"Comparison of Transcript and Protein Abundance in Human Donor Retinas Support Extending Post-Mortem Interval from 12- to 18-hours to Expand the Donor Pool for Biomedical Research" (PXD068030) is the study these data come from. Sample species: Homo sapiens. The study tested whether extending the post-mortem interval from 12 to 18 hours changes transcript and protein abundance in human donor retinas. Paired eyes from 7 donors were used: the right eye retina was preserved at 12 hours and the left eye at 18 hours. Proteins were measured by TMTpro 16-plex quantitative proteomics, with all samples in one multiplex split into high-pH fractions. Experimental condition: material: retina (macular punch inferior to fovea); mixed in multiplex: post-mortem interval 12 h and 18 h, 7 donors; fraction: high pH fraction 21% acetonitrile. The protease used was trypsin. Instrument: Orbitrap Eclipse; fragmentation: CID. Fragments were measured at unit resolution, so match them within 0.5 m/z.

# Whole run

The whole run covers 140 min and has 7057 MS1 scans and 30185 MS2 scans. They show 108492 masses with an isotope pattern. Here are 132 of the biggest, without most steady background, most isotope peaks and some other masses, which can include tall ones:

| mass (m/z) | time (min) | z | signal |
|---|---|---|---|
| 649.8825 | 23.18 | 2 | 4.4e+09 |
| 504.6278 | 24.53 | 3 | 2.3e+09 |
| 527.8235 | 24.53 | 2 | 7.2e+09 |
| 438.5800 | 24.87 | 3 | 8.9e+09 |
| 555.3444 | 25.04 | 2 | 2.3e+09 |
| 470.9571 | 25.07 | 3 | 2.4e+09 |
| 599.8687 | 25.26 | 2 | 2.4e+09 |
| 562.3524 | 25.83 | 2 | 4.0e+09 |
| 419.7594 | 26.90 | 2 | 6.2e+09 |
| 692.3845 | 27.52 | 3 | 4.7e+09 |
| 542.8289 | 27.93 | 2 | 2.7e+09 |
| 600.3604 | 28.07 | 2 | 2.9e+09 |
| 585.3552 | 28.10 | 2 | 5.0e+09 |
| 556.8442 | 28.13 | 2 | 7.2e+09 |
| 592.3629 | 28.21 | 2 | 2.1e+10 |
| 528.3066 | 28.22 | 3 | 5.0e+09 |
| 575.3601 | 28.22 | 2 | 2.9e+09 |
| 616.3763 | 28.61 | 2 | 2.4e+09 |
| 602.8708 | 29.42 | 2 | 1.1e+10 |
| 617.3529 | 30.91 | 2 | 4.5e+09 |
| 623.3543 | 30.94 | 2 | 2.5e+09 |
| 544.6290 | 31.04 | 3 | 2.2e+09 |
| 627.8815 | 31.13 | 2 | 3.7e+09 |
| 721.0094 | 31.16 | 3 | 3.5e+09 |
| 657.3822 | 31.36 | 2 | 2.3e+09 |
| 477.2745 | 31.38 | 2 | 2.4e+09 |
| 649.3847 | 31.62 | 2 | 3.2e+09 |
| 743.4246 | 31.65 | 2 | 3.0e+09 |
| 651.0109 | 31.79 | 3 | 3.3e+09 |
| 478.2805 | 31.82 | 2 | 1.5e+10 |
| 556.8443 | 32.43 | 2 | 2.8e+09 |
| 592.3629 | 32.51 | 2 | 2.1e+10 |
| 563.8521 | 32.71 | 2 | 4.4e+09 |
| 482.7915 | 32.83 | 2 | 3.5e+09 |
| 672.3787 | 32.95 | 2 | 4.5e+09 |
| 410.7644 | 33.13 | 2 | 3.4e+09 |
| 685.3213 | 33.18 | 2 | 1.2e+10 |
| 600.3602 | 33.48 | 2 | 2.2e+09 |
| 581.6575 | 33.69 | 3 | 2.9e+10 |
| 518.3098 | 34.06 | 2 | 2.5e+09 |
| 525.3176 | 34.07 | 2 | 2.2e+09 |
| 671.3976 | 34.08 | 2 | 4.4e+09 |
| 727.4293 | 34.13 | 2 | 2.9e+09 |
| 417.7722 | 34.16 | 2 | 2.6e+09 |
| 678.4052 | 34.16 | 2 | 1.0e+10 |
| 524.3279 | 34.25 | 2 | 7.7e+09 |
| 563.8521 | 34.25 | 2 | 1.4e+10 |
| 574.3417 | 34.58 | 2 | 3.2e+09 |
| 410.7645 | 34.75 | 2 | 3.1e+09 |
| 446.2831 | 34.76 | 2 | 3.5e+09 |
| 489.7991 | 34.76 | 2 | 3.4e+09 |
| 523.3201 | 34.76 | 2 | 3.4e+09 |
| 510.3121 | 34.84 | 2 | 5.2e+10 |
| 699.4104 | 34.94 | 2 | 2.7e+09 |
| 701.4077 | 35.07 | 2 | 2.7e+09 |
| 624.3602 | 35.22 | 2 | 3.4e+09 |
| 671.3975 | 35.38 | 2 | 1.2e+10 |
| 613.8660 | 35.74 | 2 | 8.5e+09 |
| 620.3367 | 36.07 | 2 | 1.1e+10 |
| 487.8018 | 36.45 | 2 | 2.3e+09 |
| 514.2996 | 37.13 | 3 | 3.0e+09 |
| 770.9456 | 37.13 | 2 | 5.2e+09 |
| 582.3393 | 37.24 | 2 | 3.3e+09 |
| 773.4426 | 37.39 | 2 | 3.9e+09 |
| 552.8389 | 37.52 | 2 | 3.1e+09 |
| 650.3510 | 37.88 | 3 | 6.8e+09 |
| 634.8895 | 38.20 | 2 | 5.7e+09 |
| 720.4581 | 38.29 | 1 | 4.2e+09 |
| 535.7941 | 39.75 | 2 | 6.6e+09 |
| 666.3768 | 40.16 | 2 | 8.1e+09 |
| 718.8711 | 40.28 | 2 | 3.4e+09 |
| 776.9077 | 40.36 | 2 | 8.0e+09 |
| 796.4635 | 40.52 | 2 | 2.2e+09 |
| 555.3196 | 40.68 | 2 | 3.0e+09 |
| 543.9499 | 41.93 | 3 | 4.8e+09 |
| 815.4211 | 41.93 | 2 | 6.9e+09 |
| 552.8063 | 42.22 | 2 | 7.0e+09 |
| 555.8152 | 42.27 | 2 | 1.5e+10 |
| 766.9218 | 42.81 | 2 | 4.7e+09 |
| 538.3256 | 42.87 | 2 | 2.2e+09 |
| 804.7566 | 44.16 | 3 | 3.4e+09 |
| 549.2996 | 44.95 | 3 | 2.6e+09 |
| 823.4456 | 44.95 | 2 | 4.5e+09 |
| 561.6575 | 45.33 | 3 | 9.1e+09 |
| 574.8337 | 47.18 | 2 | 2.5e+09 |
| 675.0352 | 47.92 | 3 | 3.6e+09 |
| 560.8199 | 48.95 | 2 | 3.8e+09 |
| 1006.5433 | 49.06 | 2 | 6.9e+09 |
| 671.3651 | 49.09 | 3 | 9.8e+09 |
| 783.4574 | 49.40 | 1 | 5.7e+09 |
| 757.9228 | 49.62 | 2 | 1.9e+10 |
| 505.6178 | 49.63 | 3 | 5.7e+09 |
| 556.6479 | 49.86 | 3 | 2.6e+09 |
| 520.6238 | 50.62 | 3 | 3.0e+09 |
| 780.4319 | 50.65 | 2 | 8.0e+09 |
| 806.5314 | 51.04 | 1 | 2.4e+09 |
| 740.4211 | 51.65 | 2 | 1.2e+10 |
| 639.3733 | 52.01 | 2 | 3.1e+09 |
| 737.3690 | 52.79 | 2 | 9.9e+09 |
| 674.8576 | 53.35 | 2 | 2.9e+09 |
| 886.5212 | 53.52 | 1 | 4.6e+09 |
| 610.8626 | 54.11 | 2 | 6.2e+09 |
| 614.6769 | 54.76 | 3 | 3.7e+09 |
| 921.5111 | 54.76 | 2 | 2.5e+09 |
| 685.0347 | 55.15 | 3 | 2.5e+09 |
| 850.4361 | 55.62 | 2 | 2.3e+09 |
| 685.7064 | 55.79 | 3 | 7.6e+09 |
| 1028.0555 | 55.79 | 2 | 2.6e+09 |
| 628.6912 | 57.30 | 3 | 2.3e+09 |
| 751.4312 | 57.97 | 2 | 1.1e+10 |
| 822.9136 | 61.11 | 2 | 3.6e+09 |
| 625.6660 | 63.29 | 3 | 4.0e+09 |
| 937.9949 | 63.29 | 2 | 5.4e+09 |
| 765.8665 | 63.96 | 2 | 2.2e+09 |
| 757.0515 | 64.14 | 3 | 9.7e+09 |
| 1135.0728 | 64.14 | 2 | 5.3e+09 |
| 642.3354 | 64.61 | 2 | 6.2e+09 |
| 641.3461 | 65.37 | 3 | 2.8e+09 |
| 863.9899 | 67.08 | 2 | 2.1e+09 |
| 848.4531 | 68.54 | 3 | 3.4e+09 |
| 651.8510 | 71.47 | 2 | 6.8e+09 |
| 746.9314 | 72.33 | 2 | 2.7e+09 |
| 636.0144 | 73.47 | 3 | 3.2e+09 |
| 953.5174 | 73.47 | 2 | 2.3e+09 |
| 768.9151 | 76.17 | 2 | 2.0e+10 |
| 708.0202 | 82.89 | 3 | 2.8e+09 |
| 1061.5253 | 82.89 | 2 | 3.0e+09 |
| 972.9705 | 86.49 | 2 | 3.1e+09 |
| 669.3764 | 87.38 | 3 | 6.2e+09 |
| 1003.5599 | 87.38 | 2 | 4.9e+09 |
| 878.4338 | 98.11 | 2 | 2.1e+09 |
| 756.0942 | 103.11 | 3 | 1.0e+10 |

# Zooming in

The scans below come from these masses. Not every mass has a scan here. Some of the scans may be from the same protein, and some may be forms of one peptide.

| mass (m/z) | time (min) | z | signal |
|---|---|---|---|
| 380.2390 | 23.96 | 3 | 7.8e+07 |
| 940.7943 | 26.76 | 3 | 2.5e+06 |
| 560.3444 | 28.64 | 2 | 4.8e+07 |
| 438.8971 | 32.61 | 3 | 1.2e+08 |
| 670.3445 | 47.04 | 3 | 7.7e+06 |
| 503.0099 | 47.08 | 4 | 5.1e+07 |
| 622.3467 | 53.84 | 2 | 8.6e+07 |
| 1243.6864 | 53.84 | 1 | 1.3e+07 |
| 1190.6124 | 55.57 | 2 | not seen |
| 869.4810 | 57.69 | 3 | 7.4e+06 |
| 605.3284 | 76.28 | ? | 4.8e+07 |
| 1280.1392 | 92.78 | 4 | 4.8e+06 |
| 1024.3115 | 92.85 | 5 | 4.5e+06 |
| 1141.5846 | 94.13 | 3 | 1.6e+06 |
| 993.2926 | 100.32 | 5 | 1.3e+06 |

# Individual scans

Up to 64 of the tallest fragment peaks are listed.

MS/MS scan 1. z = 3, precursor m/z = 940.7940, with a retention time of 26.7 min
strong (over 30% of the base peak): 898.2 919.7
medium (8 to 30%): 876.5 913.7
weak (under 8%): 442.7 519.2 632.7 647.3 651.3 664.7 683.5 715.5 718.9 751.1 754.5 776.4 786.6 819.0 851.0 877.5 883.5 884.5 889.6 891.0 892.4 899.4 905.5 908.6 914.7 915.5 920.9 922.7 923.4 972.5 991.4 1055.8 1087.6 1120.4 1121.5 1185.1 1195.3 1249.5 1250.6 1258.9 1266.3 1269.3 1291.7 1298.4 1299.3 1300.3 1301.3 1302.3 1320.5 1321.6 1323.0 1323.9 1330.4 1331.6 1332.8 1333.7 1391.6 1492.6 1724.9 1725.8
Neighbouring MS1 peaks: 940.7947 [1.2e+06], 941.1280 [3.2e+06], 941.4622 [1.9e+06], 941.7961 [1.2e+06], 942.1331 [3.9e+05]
Labelled peaks: 519.2 y4 | 647.3 y5 +Q | 776.4 y6 +E | 991.4 y8 +NT | 1120.4 y9 +E | 1249.5 y10 +E | 1320.5 y11 +A | 1391.6 y12 +A | 1492.6 y13 +T | 1185.1 y18++ | 442.7 b2++ +[TMTpro]-M[Oxidation]K[TMTpro] | 715.5 b7++ | 751.1 b8++ +A | 786.6 b9++ +A | 851.0 b10++ +E | 915.5 b11++ +E | 1121.5 y9 13C | 1250.6 y10 13C | 1321.6 y11 13C
Peptide call: [TMTpro]-M[Oxidation]K[TMTpro]PAM[Oxidation]ETAAEENTEQSQER (99%)
Protein: Isoform 3 of Neuronal membrane glycoprotein M6-b (GPM6B, Q13491-3) (or a close relative)

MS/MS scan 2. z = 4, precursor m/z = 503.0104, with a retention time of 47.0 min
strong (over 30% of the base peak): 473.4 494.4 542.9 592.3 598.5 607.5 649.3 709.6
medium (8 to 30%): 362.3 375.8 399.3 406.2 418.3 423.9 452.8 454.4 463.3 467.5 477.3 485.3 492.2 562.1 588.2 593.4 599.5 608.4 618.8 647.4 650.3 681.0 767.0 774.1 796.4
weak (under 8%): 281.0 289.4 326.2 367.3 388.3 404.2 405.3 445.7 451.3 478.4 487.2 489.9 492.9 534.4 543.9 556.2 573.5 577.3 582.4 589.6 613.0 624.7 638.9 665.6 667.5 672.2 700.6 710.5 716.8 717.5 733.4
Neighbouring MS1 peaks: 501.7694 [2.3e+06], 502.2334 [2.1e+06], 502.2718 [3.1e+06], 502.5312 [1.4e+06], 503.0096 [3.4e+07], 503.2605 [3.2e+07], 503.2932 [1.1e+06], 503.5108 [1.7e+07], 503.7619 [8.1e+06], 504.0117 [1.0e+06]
Labelled peaks: 326.2 y3 +LGH | 463.3 y4 +H | 577.3 y5 +N | 733.4 y7 +GV | 423.9 y8++ +L | 492.2 y9++ +H | 542.9 y10++ +T | 362.3 y10+++ | 607.5 y11++ +E | 681.0 y12++ +F | 709.6 y13++ +G | 473.4 y13+++ | 767.0 y14++ +D | 406.2 b1 +[TMTpro]-T | 477.3 b2 +A | 592.3 b3 +D | 649.3 b4 +G | 796.4 b5 +F | 582.4 b8++ +ETH | 638.9 b9++ +L | 667.5 b10++ +G | 774.1 b12++ +VN | 618.8 b15+++ +HLG | 478.4 b2 13C | 593.4 b3 13C | 650.3 b4 13C
Peptide call: [TMTpro]-TADGFETHLGVNHLGH (99%)
Protein: Retinol dehydrogenase 12 (RDH12, Q96NR8)

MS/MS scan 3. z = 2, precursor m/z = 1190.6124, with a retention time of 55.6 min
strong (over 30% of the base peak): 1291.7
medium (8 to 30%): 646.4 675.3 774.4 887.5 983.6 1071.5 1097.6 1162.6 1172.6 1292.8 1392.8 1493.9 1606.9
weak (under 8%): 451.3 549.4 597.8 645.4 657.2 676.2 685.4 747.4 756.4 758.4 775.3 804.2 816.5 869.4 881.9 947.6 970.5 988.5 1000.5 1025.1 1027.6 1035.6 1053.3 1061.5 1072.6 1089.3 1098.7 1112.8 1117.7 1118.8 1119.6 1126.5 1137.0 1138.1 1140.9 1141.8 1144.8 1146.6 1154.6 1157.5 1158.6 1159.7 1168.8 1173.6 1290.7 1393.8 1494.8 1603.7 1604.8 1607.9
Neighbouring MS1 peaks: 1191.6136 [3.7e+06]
Labelled peaks: 451.3 y1 +K[TMTpro] | 685.4 y3 +PH | 816.5 y4 +M | 1000.5 y6 +PS | 1097.6 y7 +P | 1291.7 y9 +PP | 1392.8 y10 +T | 1493.9 y11 +T | 747.4 y11++ | 1606.9 y12 +I | 804.2 y12++ | 1025.1 y17++ | 675.3 b7 | 774.4 b8 +V | 887.5 b9 +I | 988.5 b10 +T | 983.6 y6-NH3 | 657.2 b7-H2O | 756.4 b8-H2O | 869.4 b9-H2O | 970.5 b10-H2O | 1071.5 b11-H2O | 1061.5 a11 | 676.2 b7 13C | 775.3 b8 13C | 1098.7 y7 13C | 1292.8 y9 13C | 1393.8 y10 13C | 1494.8 y11 13C | 1607.9 y12 13C
Peptide call: [Acetyl]-SSDASQGVITTPPPPSMPHK[TMTpro] (99%)
Protein: Gamma-adducin (ADD3, Q9UEY8)

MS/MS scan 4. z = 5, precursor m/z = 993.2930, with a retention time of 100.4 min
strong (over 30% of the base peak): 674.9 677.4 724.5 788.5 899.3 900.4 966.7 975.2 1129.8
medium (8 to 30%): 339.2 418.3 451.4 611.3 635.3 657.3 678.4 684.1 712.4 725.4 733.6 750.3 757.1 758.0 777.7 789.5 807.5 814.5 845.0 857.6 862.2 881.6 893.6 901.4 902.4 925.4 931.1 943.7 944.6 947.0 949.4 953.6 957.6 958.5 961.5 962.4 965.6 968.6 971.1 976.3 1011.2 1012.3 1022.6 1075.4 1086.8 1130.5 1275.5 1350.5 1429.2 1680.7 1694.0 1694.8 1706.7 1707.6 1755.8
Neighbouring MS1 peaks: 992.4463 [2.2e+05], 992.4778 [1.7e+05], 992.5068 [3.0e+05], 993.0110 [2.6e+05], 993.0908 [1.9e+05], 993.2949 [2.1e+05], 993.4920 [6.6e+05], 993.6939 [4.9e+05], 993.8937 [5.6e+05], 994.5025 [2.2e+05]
Labelled peaks: 451.4 y1 +K[TMTpro] | 677.4 y3 +PE | 339.2 y3++ | 845.0 y12++ | 966.7 y14++ +QD | 418.3 b1 +[TMTpro]-I | 893.6 b5 | 1022.6 b6 +E | 1680.7 b12 | 1694.0 b26++ | 712.4 b4-H2O | 788.5 y11++ or y4-H2O | 902.4 y13++ or y5-NH3 | 678.4 y3 13C
Peptide call: [TMTpro]-IPQSYEDQTVSQPEDQYSELFQIQDIPTDDIDLEPEK[TMTpro] as its M+1 isotope (90%)
Protein: DmX-like protein 2 (DMXL2, Q8TDJ6)

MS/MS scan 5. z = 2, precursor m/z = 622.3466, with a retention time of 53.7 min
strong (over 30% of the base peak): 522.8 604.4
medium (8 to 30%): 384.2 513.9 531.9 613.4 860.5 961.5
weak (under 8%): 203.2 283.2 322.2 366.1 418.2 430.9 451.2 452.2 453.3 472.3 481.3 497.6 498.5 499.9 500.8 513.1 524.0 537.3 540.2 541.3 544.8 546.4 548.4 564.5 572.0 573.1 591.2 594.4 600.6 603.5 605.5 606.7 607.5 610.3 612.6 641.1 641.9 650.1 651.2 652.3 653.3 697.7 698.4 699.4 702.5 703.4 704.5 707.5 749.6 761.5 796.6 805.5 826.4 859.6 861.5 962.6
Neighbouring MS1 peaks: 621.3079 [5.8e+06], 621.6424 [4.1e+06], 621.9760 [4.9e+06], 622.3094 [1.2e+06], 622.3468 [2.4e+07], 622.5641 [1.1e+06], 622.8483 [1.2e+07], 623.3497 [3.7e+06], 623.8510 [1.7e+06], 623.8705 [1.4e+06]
Labelled peaks: 283.2 y2 +TY | 384.2 y3 +T | 540.2 y5 +GV | 698.4 y7 +GT | 826.4 y8 +Q | 546.4 b2 +[TMTpro]-LQ | 603.5 b3 +G | 704.5 b4 +T | 761.5 b5 +G | 860.5 b6 +V | 961.5 b7 +T | 613.4 precursor-H2O++ | 699.4 y7 13C | 861.5 b6 13C | 962.6 b7 13C
Peptide call: [TMTpro]-LQGTGVTTY (99%)
Protein: Retinol dehydrogenase 12 (RDH12, Q96NR8)

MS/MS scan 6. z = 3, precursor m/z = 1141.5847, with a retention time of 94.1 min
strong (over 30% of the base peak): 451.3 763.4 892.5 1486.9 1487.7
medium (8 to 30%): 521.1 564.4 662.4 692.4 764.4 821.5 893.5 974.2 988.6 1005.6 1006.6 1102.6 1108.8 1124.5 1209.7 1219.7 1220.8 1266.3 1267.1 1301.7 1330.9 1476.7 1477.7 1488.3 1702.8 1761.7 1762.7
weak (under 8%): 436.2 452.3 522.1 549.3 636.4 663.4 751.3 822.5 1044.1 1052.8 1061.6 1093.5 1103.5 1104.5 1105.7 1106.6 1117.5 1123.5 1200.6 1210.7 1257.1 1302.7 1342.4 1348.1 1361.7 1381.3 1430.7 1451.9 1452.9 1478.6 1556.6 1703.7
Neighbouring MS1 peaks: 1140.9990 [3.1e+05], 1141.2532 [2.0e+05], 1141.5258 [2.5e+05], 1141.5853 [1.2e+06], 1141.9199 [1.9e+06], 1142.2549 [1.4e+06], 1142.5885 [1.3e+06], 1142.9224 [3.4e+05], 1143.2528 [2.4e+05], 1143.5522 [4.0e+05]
Labelled peaks: 451.3 y1 +K[TMTpro] | 564.4 y2 +L | 692.4 y3 +Q | 821.5 y4 +E | 892.5 y5 +A | 1005.6 y6 +I | 1219.7 y8 +DV | 974.2 y15++ | 1330.9 y21++ | 1381.3 y22++ +T | 436.2 b1 +[TMTpro]-M | 549.3 b2 +L | 662.4 b3 +L | 763.4 b4 +T | 1117.5 b7 +PQE | 1361.7 b9 +ED | 1476.7 b10 +D | 1702.8 b12 +PE | 1102.6 b17++ | 1209.7 b19++ +DV | 1266.3 b20++ +I | 1486.9 b24++ | 1044.1 b16-H2O++ | 1093.5 b17-H2O++ | 1200.6 b19-H2O++ | 1257.1 b20-H2O++ | 988.6 b6 or b15++ | 1301.7 b21++ or y9-NH3 | 452.3 y1 13C | 663.4 b3 13C | 764.4 b4 13C | 822.5 y4 13C | 893.5 y5 13C | 1006.6 y6 13C | 1220.8 y8 13C | 1477.7 b10 13C | 1703.7 b12 13C
Peptide call: [TMTpro]-MLLTPQEEDDPEGDTEVDVIAEQLK[TMTpro] (99%)
Protein: DmX-like protein 2 (DMXL2, Q8TDJ6)

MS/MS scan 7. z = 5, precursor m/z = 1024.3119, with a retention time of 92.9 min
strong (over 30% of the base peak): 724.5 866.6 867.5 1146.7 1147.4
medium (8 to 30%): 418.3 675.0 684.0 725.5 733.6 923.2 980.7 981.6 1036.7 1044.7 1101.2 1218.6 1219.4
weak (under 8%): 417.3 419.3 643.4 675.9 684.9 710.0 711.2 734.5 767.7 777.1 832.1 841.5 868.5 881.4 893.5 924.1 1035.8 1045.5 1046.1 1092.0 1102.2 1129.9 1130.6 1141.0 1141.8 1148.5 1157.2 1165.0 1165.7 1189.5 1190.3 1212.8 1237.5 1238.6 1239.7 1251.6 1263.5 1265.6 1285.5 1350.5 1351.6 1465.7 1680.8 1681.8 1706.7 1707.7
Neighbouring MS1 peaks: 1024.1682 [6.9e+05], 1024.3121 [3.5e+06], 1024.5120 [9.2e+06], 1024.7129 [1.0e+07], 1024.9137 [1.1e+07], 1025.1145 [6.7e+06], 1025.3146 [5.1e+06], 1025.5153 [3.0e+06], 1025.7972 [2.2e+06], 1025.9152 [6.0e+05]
Labelled peaks: 417.3 y4++ | 710.0 y9++ | 767.7 y10++ +D | 866.6 y12++ +PT | 923.2 y13++ +I | 980.7 y14++ +D | 1044.7 y15++ +Q | 1101.2 y16++ +I | 1238.6 y18++ +FQ | 1146.7 y26+++ | 1218.6 y28+++ +SQ | 418.3 b1 +[TMTpro]-I | 643.4 b3 +PQ | 893.5 b5 +SY | 1265.6 b8 +EDQ | 684.0 b9++ +T | 1465.7 b10 +V | 733.6 b10++ | 1680.8 b12 +SQ | 419.3 b1 13C | 1681.8 b12 13C
Peptide call: [TMTpro]-IPQSYEDQTVSQPEDQYSELFQIQDIPTDDIDLEPEK[TMTpro]R (99%)
Protein: DmX-like protein 2 (DMXL2, Q8TDJ6)

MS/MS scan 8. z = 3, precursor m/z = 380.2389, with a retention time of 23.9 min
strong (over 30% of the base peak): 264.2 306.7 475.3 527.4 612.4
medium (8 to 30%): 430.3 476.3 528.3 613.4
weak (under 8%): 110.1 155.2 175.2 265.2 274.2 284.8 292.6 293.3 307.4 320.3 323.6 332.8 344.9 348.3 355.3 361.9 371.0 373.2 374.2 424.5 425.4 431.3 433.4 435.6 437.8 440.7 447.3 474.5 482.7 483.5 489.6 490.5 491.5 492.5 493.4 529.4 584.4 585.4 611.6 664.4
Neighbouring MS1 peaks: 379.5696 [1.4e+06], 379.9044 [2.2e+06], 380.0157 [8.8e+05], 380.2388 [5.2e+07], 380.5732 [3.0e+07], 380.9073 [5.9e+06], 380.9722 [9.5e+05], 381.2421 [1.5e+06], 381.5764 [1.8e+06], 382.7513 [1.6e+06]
Labelled peaks: 175.2 y1 +R | 274.2 y2 +V | 373.2 y3 +V | 430.3 y4 +G | 527.4 y5 +P | 264.2 y5++ | 664.4 y6 +H | 332.8 y6++ | 475.3 b2 +[TMTpro]-AV | 612.4 b3 +H | 306.7 b3++ | 433.4 b6++ +PGV | 348.3 a1 | 584.4 a3 | 110.1 imm. H | 374.2 y3 13C | 431.3 y4 13C | 476.3 b2 13C | 528.3 y5 13C | 613.4 b3 13C
Peptide call: [TMTpro]-AVHPGVVR (99%)
Protein: Retinol dehydrogenase 12 (RDH12, Q96NR8)

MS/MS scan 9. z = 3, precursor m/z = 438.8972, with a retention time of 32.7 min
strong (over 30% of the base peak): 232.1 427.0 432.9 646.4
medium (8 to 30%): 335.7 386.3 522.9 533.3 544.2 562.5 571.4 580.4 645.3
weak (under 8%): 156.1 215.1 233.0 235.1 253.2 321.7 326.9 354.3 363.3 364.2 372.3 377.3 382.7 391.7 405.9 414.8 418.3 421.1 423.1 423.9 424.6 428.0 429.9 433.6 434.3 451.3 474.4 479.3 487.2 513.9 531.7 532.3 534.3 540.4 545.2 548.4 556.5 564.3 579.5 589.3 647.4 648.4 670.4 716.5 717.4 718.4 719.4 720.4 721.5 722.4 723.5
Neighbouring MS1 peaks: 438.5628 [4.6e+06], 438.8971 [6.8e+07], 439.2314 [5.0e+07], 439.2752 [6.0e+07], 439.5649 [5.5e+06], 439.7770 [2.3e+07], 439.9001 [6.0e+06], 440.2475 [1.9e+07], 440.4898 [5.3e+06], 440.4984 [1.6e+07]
Labelled peaks: 156.1 y1 +H | 253.2 y2 +P | 544.2 y5 +GFS | 645.3 y6 +T | 391.7 y7++ +H | 418.3 b1 +[TMTpro]-I | 533.3 b2 +D | 670.4 b3 +H | 335.7 b3++ | 386.3 b4++ +T | 414.8 b5++ +G | 580.4 b8++ +FSP | 522.9 b7-H2O++ | 571.4 b8-H2O++ | 432.9 precursor-H2O+++ | 534.3 b2 13C | 545.2 y5 13C
Peptide call: [TMTpro]-IDHTGFSPH (99%)
Protein: Gamma-adducin (ADD3, Q9UEY8)

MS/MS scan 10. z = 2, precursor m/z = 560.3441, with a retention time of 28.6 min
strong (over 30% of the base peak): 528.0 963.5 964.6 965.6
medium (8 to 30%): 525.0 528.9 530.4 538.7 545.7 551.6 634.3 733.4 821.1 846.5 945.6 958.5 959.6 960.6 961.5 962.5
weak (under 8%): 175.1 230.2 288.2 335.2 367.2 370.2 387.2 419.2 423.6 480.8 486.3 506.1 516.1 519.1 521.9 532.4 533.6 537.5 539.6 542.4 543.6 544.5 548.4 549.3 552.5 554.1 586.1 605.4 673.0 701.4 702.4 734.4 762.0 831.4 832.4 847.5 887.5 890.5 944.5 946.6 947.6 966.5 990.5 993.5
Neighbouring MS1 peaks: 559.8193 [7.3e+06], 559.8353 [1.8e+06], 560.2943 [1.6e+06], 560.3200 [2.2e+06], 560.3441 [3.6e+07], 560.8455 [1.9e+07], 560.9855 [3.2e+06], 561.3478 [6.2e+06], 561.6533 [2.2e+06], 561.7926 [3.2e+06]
Labelled peaks: 175.1 y1 +R | 387.2 y3 +LV | 486.3 y4 +V | 701.4 y6 +SQ | 419.2 b1 +[TMTpro]-N | 634.3 b3 +SQ | 733.4 b4 +V | 846.5 b5 +L | 945.6 b6 +V | 370.2 y3-NH3 | 551.6 precursor-H2O++ | 702.4 y6 13C | 734.4 b4 13C | 847.5 b5 13C | 946.6 b6 13C
Peptide call: [TMTpro]-NSQVLVR (90%)
Protein: Retinol dehydrogenase 12 (RDH12, Q96NR8)

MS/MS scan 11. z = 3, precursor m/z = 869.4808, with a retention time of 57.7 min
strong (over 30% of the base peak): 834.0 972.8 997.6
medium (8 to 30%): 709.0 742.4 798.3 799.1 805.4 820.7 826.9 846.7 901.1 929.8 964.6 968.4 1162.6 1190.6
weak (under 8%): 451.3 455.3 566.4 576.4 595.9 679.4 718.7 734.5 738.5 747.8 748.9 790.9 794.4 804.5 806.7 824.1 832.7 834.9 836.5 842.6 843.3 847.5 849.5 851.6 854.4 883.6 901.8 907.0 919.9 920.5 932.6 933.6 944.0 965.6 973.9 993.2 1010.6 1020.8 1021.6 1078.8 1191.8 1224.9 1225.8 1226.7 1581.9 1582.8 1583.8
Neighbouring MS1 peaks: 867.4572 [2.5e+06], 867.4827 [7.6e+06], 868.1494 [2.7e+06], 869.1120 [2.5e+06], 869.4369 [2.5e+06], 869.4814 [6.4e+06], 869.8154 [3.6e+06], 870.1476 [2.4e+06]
Labelled peaks: 451.3 y1 +K[TMTpro] | 566.4 y2 +D | 679.4 y3 +I | 794.4 y4 +D | 1010.6 y6 +SE | 709.0 y10++ | 805.4 b4 | 1190.6 b8 | 595.9 b8++ | 742.4 b11++ +PPV | 842.6 b13++ +LS | 907.0 b14++ +E | 964.6 b15++ +D | 1078.8 b17++ +ID | 1162.6 a8 | 1191.8 b8 13C
Peptide call: [TMTpro]-RQSENISAPPVLSEDIDK[TMTpro] (98%)
Protein: DmX-like protein 2 (DMXL2, Q8TDJ6)

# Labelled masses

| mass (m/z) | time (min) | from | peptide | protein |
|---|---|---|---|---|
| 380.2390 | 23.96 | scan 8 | [TMTpro]-AVHPGVVR | RDH12 |
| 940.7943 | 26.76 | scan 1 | [TMTpro]-M[Oxidation]K[TMTpro]PAM[Oxidation]ETAAEENTEQSQER | GPM6B (or a close relative) |
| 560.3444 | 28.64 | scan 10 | [TMTpro]-NSQVLVR | RDH12 |
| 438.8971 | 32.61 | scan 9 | [TMTpro]-IDHTGFSPH | ADD3 |
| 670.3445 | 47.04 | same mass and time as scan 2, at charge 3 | [TMTpro]-TADGFETHLGVNHLGH | RDH12 |
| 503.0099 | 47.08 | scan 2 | [TMTpro]-TADGFETHLGVNHLGH | RDH12 |
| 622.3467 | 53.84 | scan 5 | [TMTpro]-LQGTGVTTY | RDH12 |
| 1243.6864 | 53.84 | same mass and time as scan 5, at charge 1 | [TMTpro]-LQGTGVTTY | RDH12 |
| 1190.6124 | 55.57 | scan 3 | [Acetyl]-SSDASQGVITTPPPPSMPHK[TMTpro] | ADD3 |
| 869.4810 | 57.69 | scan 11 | [TMTpro]-RQSENISAPPVLSEDIDK[TMTpro] | DMXL2 |
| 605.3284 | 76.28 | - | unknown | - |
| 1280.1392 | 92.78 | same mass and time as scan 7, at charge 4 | [TMTpro]-IPQSYEDQTVSQPEDQYSELFQIQDIPTDDIDLEPEK[TMTpro]R | DMXL2 |
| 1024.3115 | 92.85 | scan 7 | [TMTpro]-IPQSYEDQTVSQPEDQYSELFQIQDIPTDDIDLEPEK[TMTpro]R | DMXL2 |
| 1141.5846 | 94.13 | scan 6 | [TMTpro]-MLLTPQEEDDPEGDTEVDVIAEQLK[TMTpro] | DMXL2 |
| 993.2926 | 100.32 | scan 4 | [TMTpro]-IPQSYEDQTVSQPEDQYSELFQIQDIPTDDIDLEPEK[TMTpro] as its M+1 isotope | DMXL2 |

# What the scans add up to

- Scans 2, 5, 8 and 10: 4 peptides of Retinol dehydrogenase 12 (RDH12, Q96NR8). These scans cover residues 89-95, 136-151 and 218-234 of its 316 residues.
- Scans 3 and 9: 2 peptides of Gamma-adducin (ADD3, Q9UEY8). These scans cover residues 2-21 and 208-216 of its 706 residues.
- Scans 4, 6, 7 and 11: 4 peptides of DmX-like protein 2 (DMXL2, Q8TDJ6). These scans cover residues 1452-1489, 2019-2043 and 2397-2414 of its 3036 residues.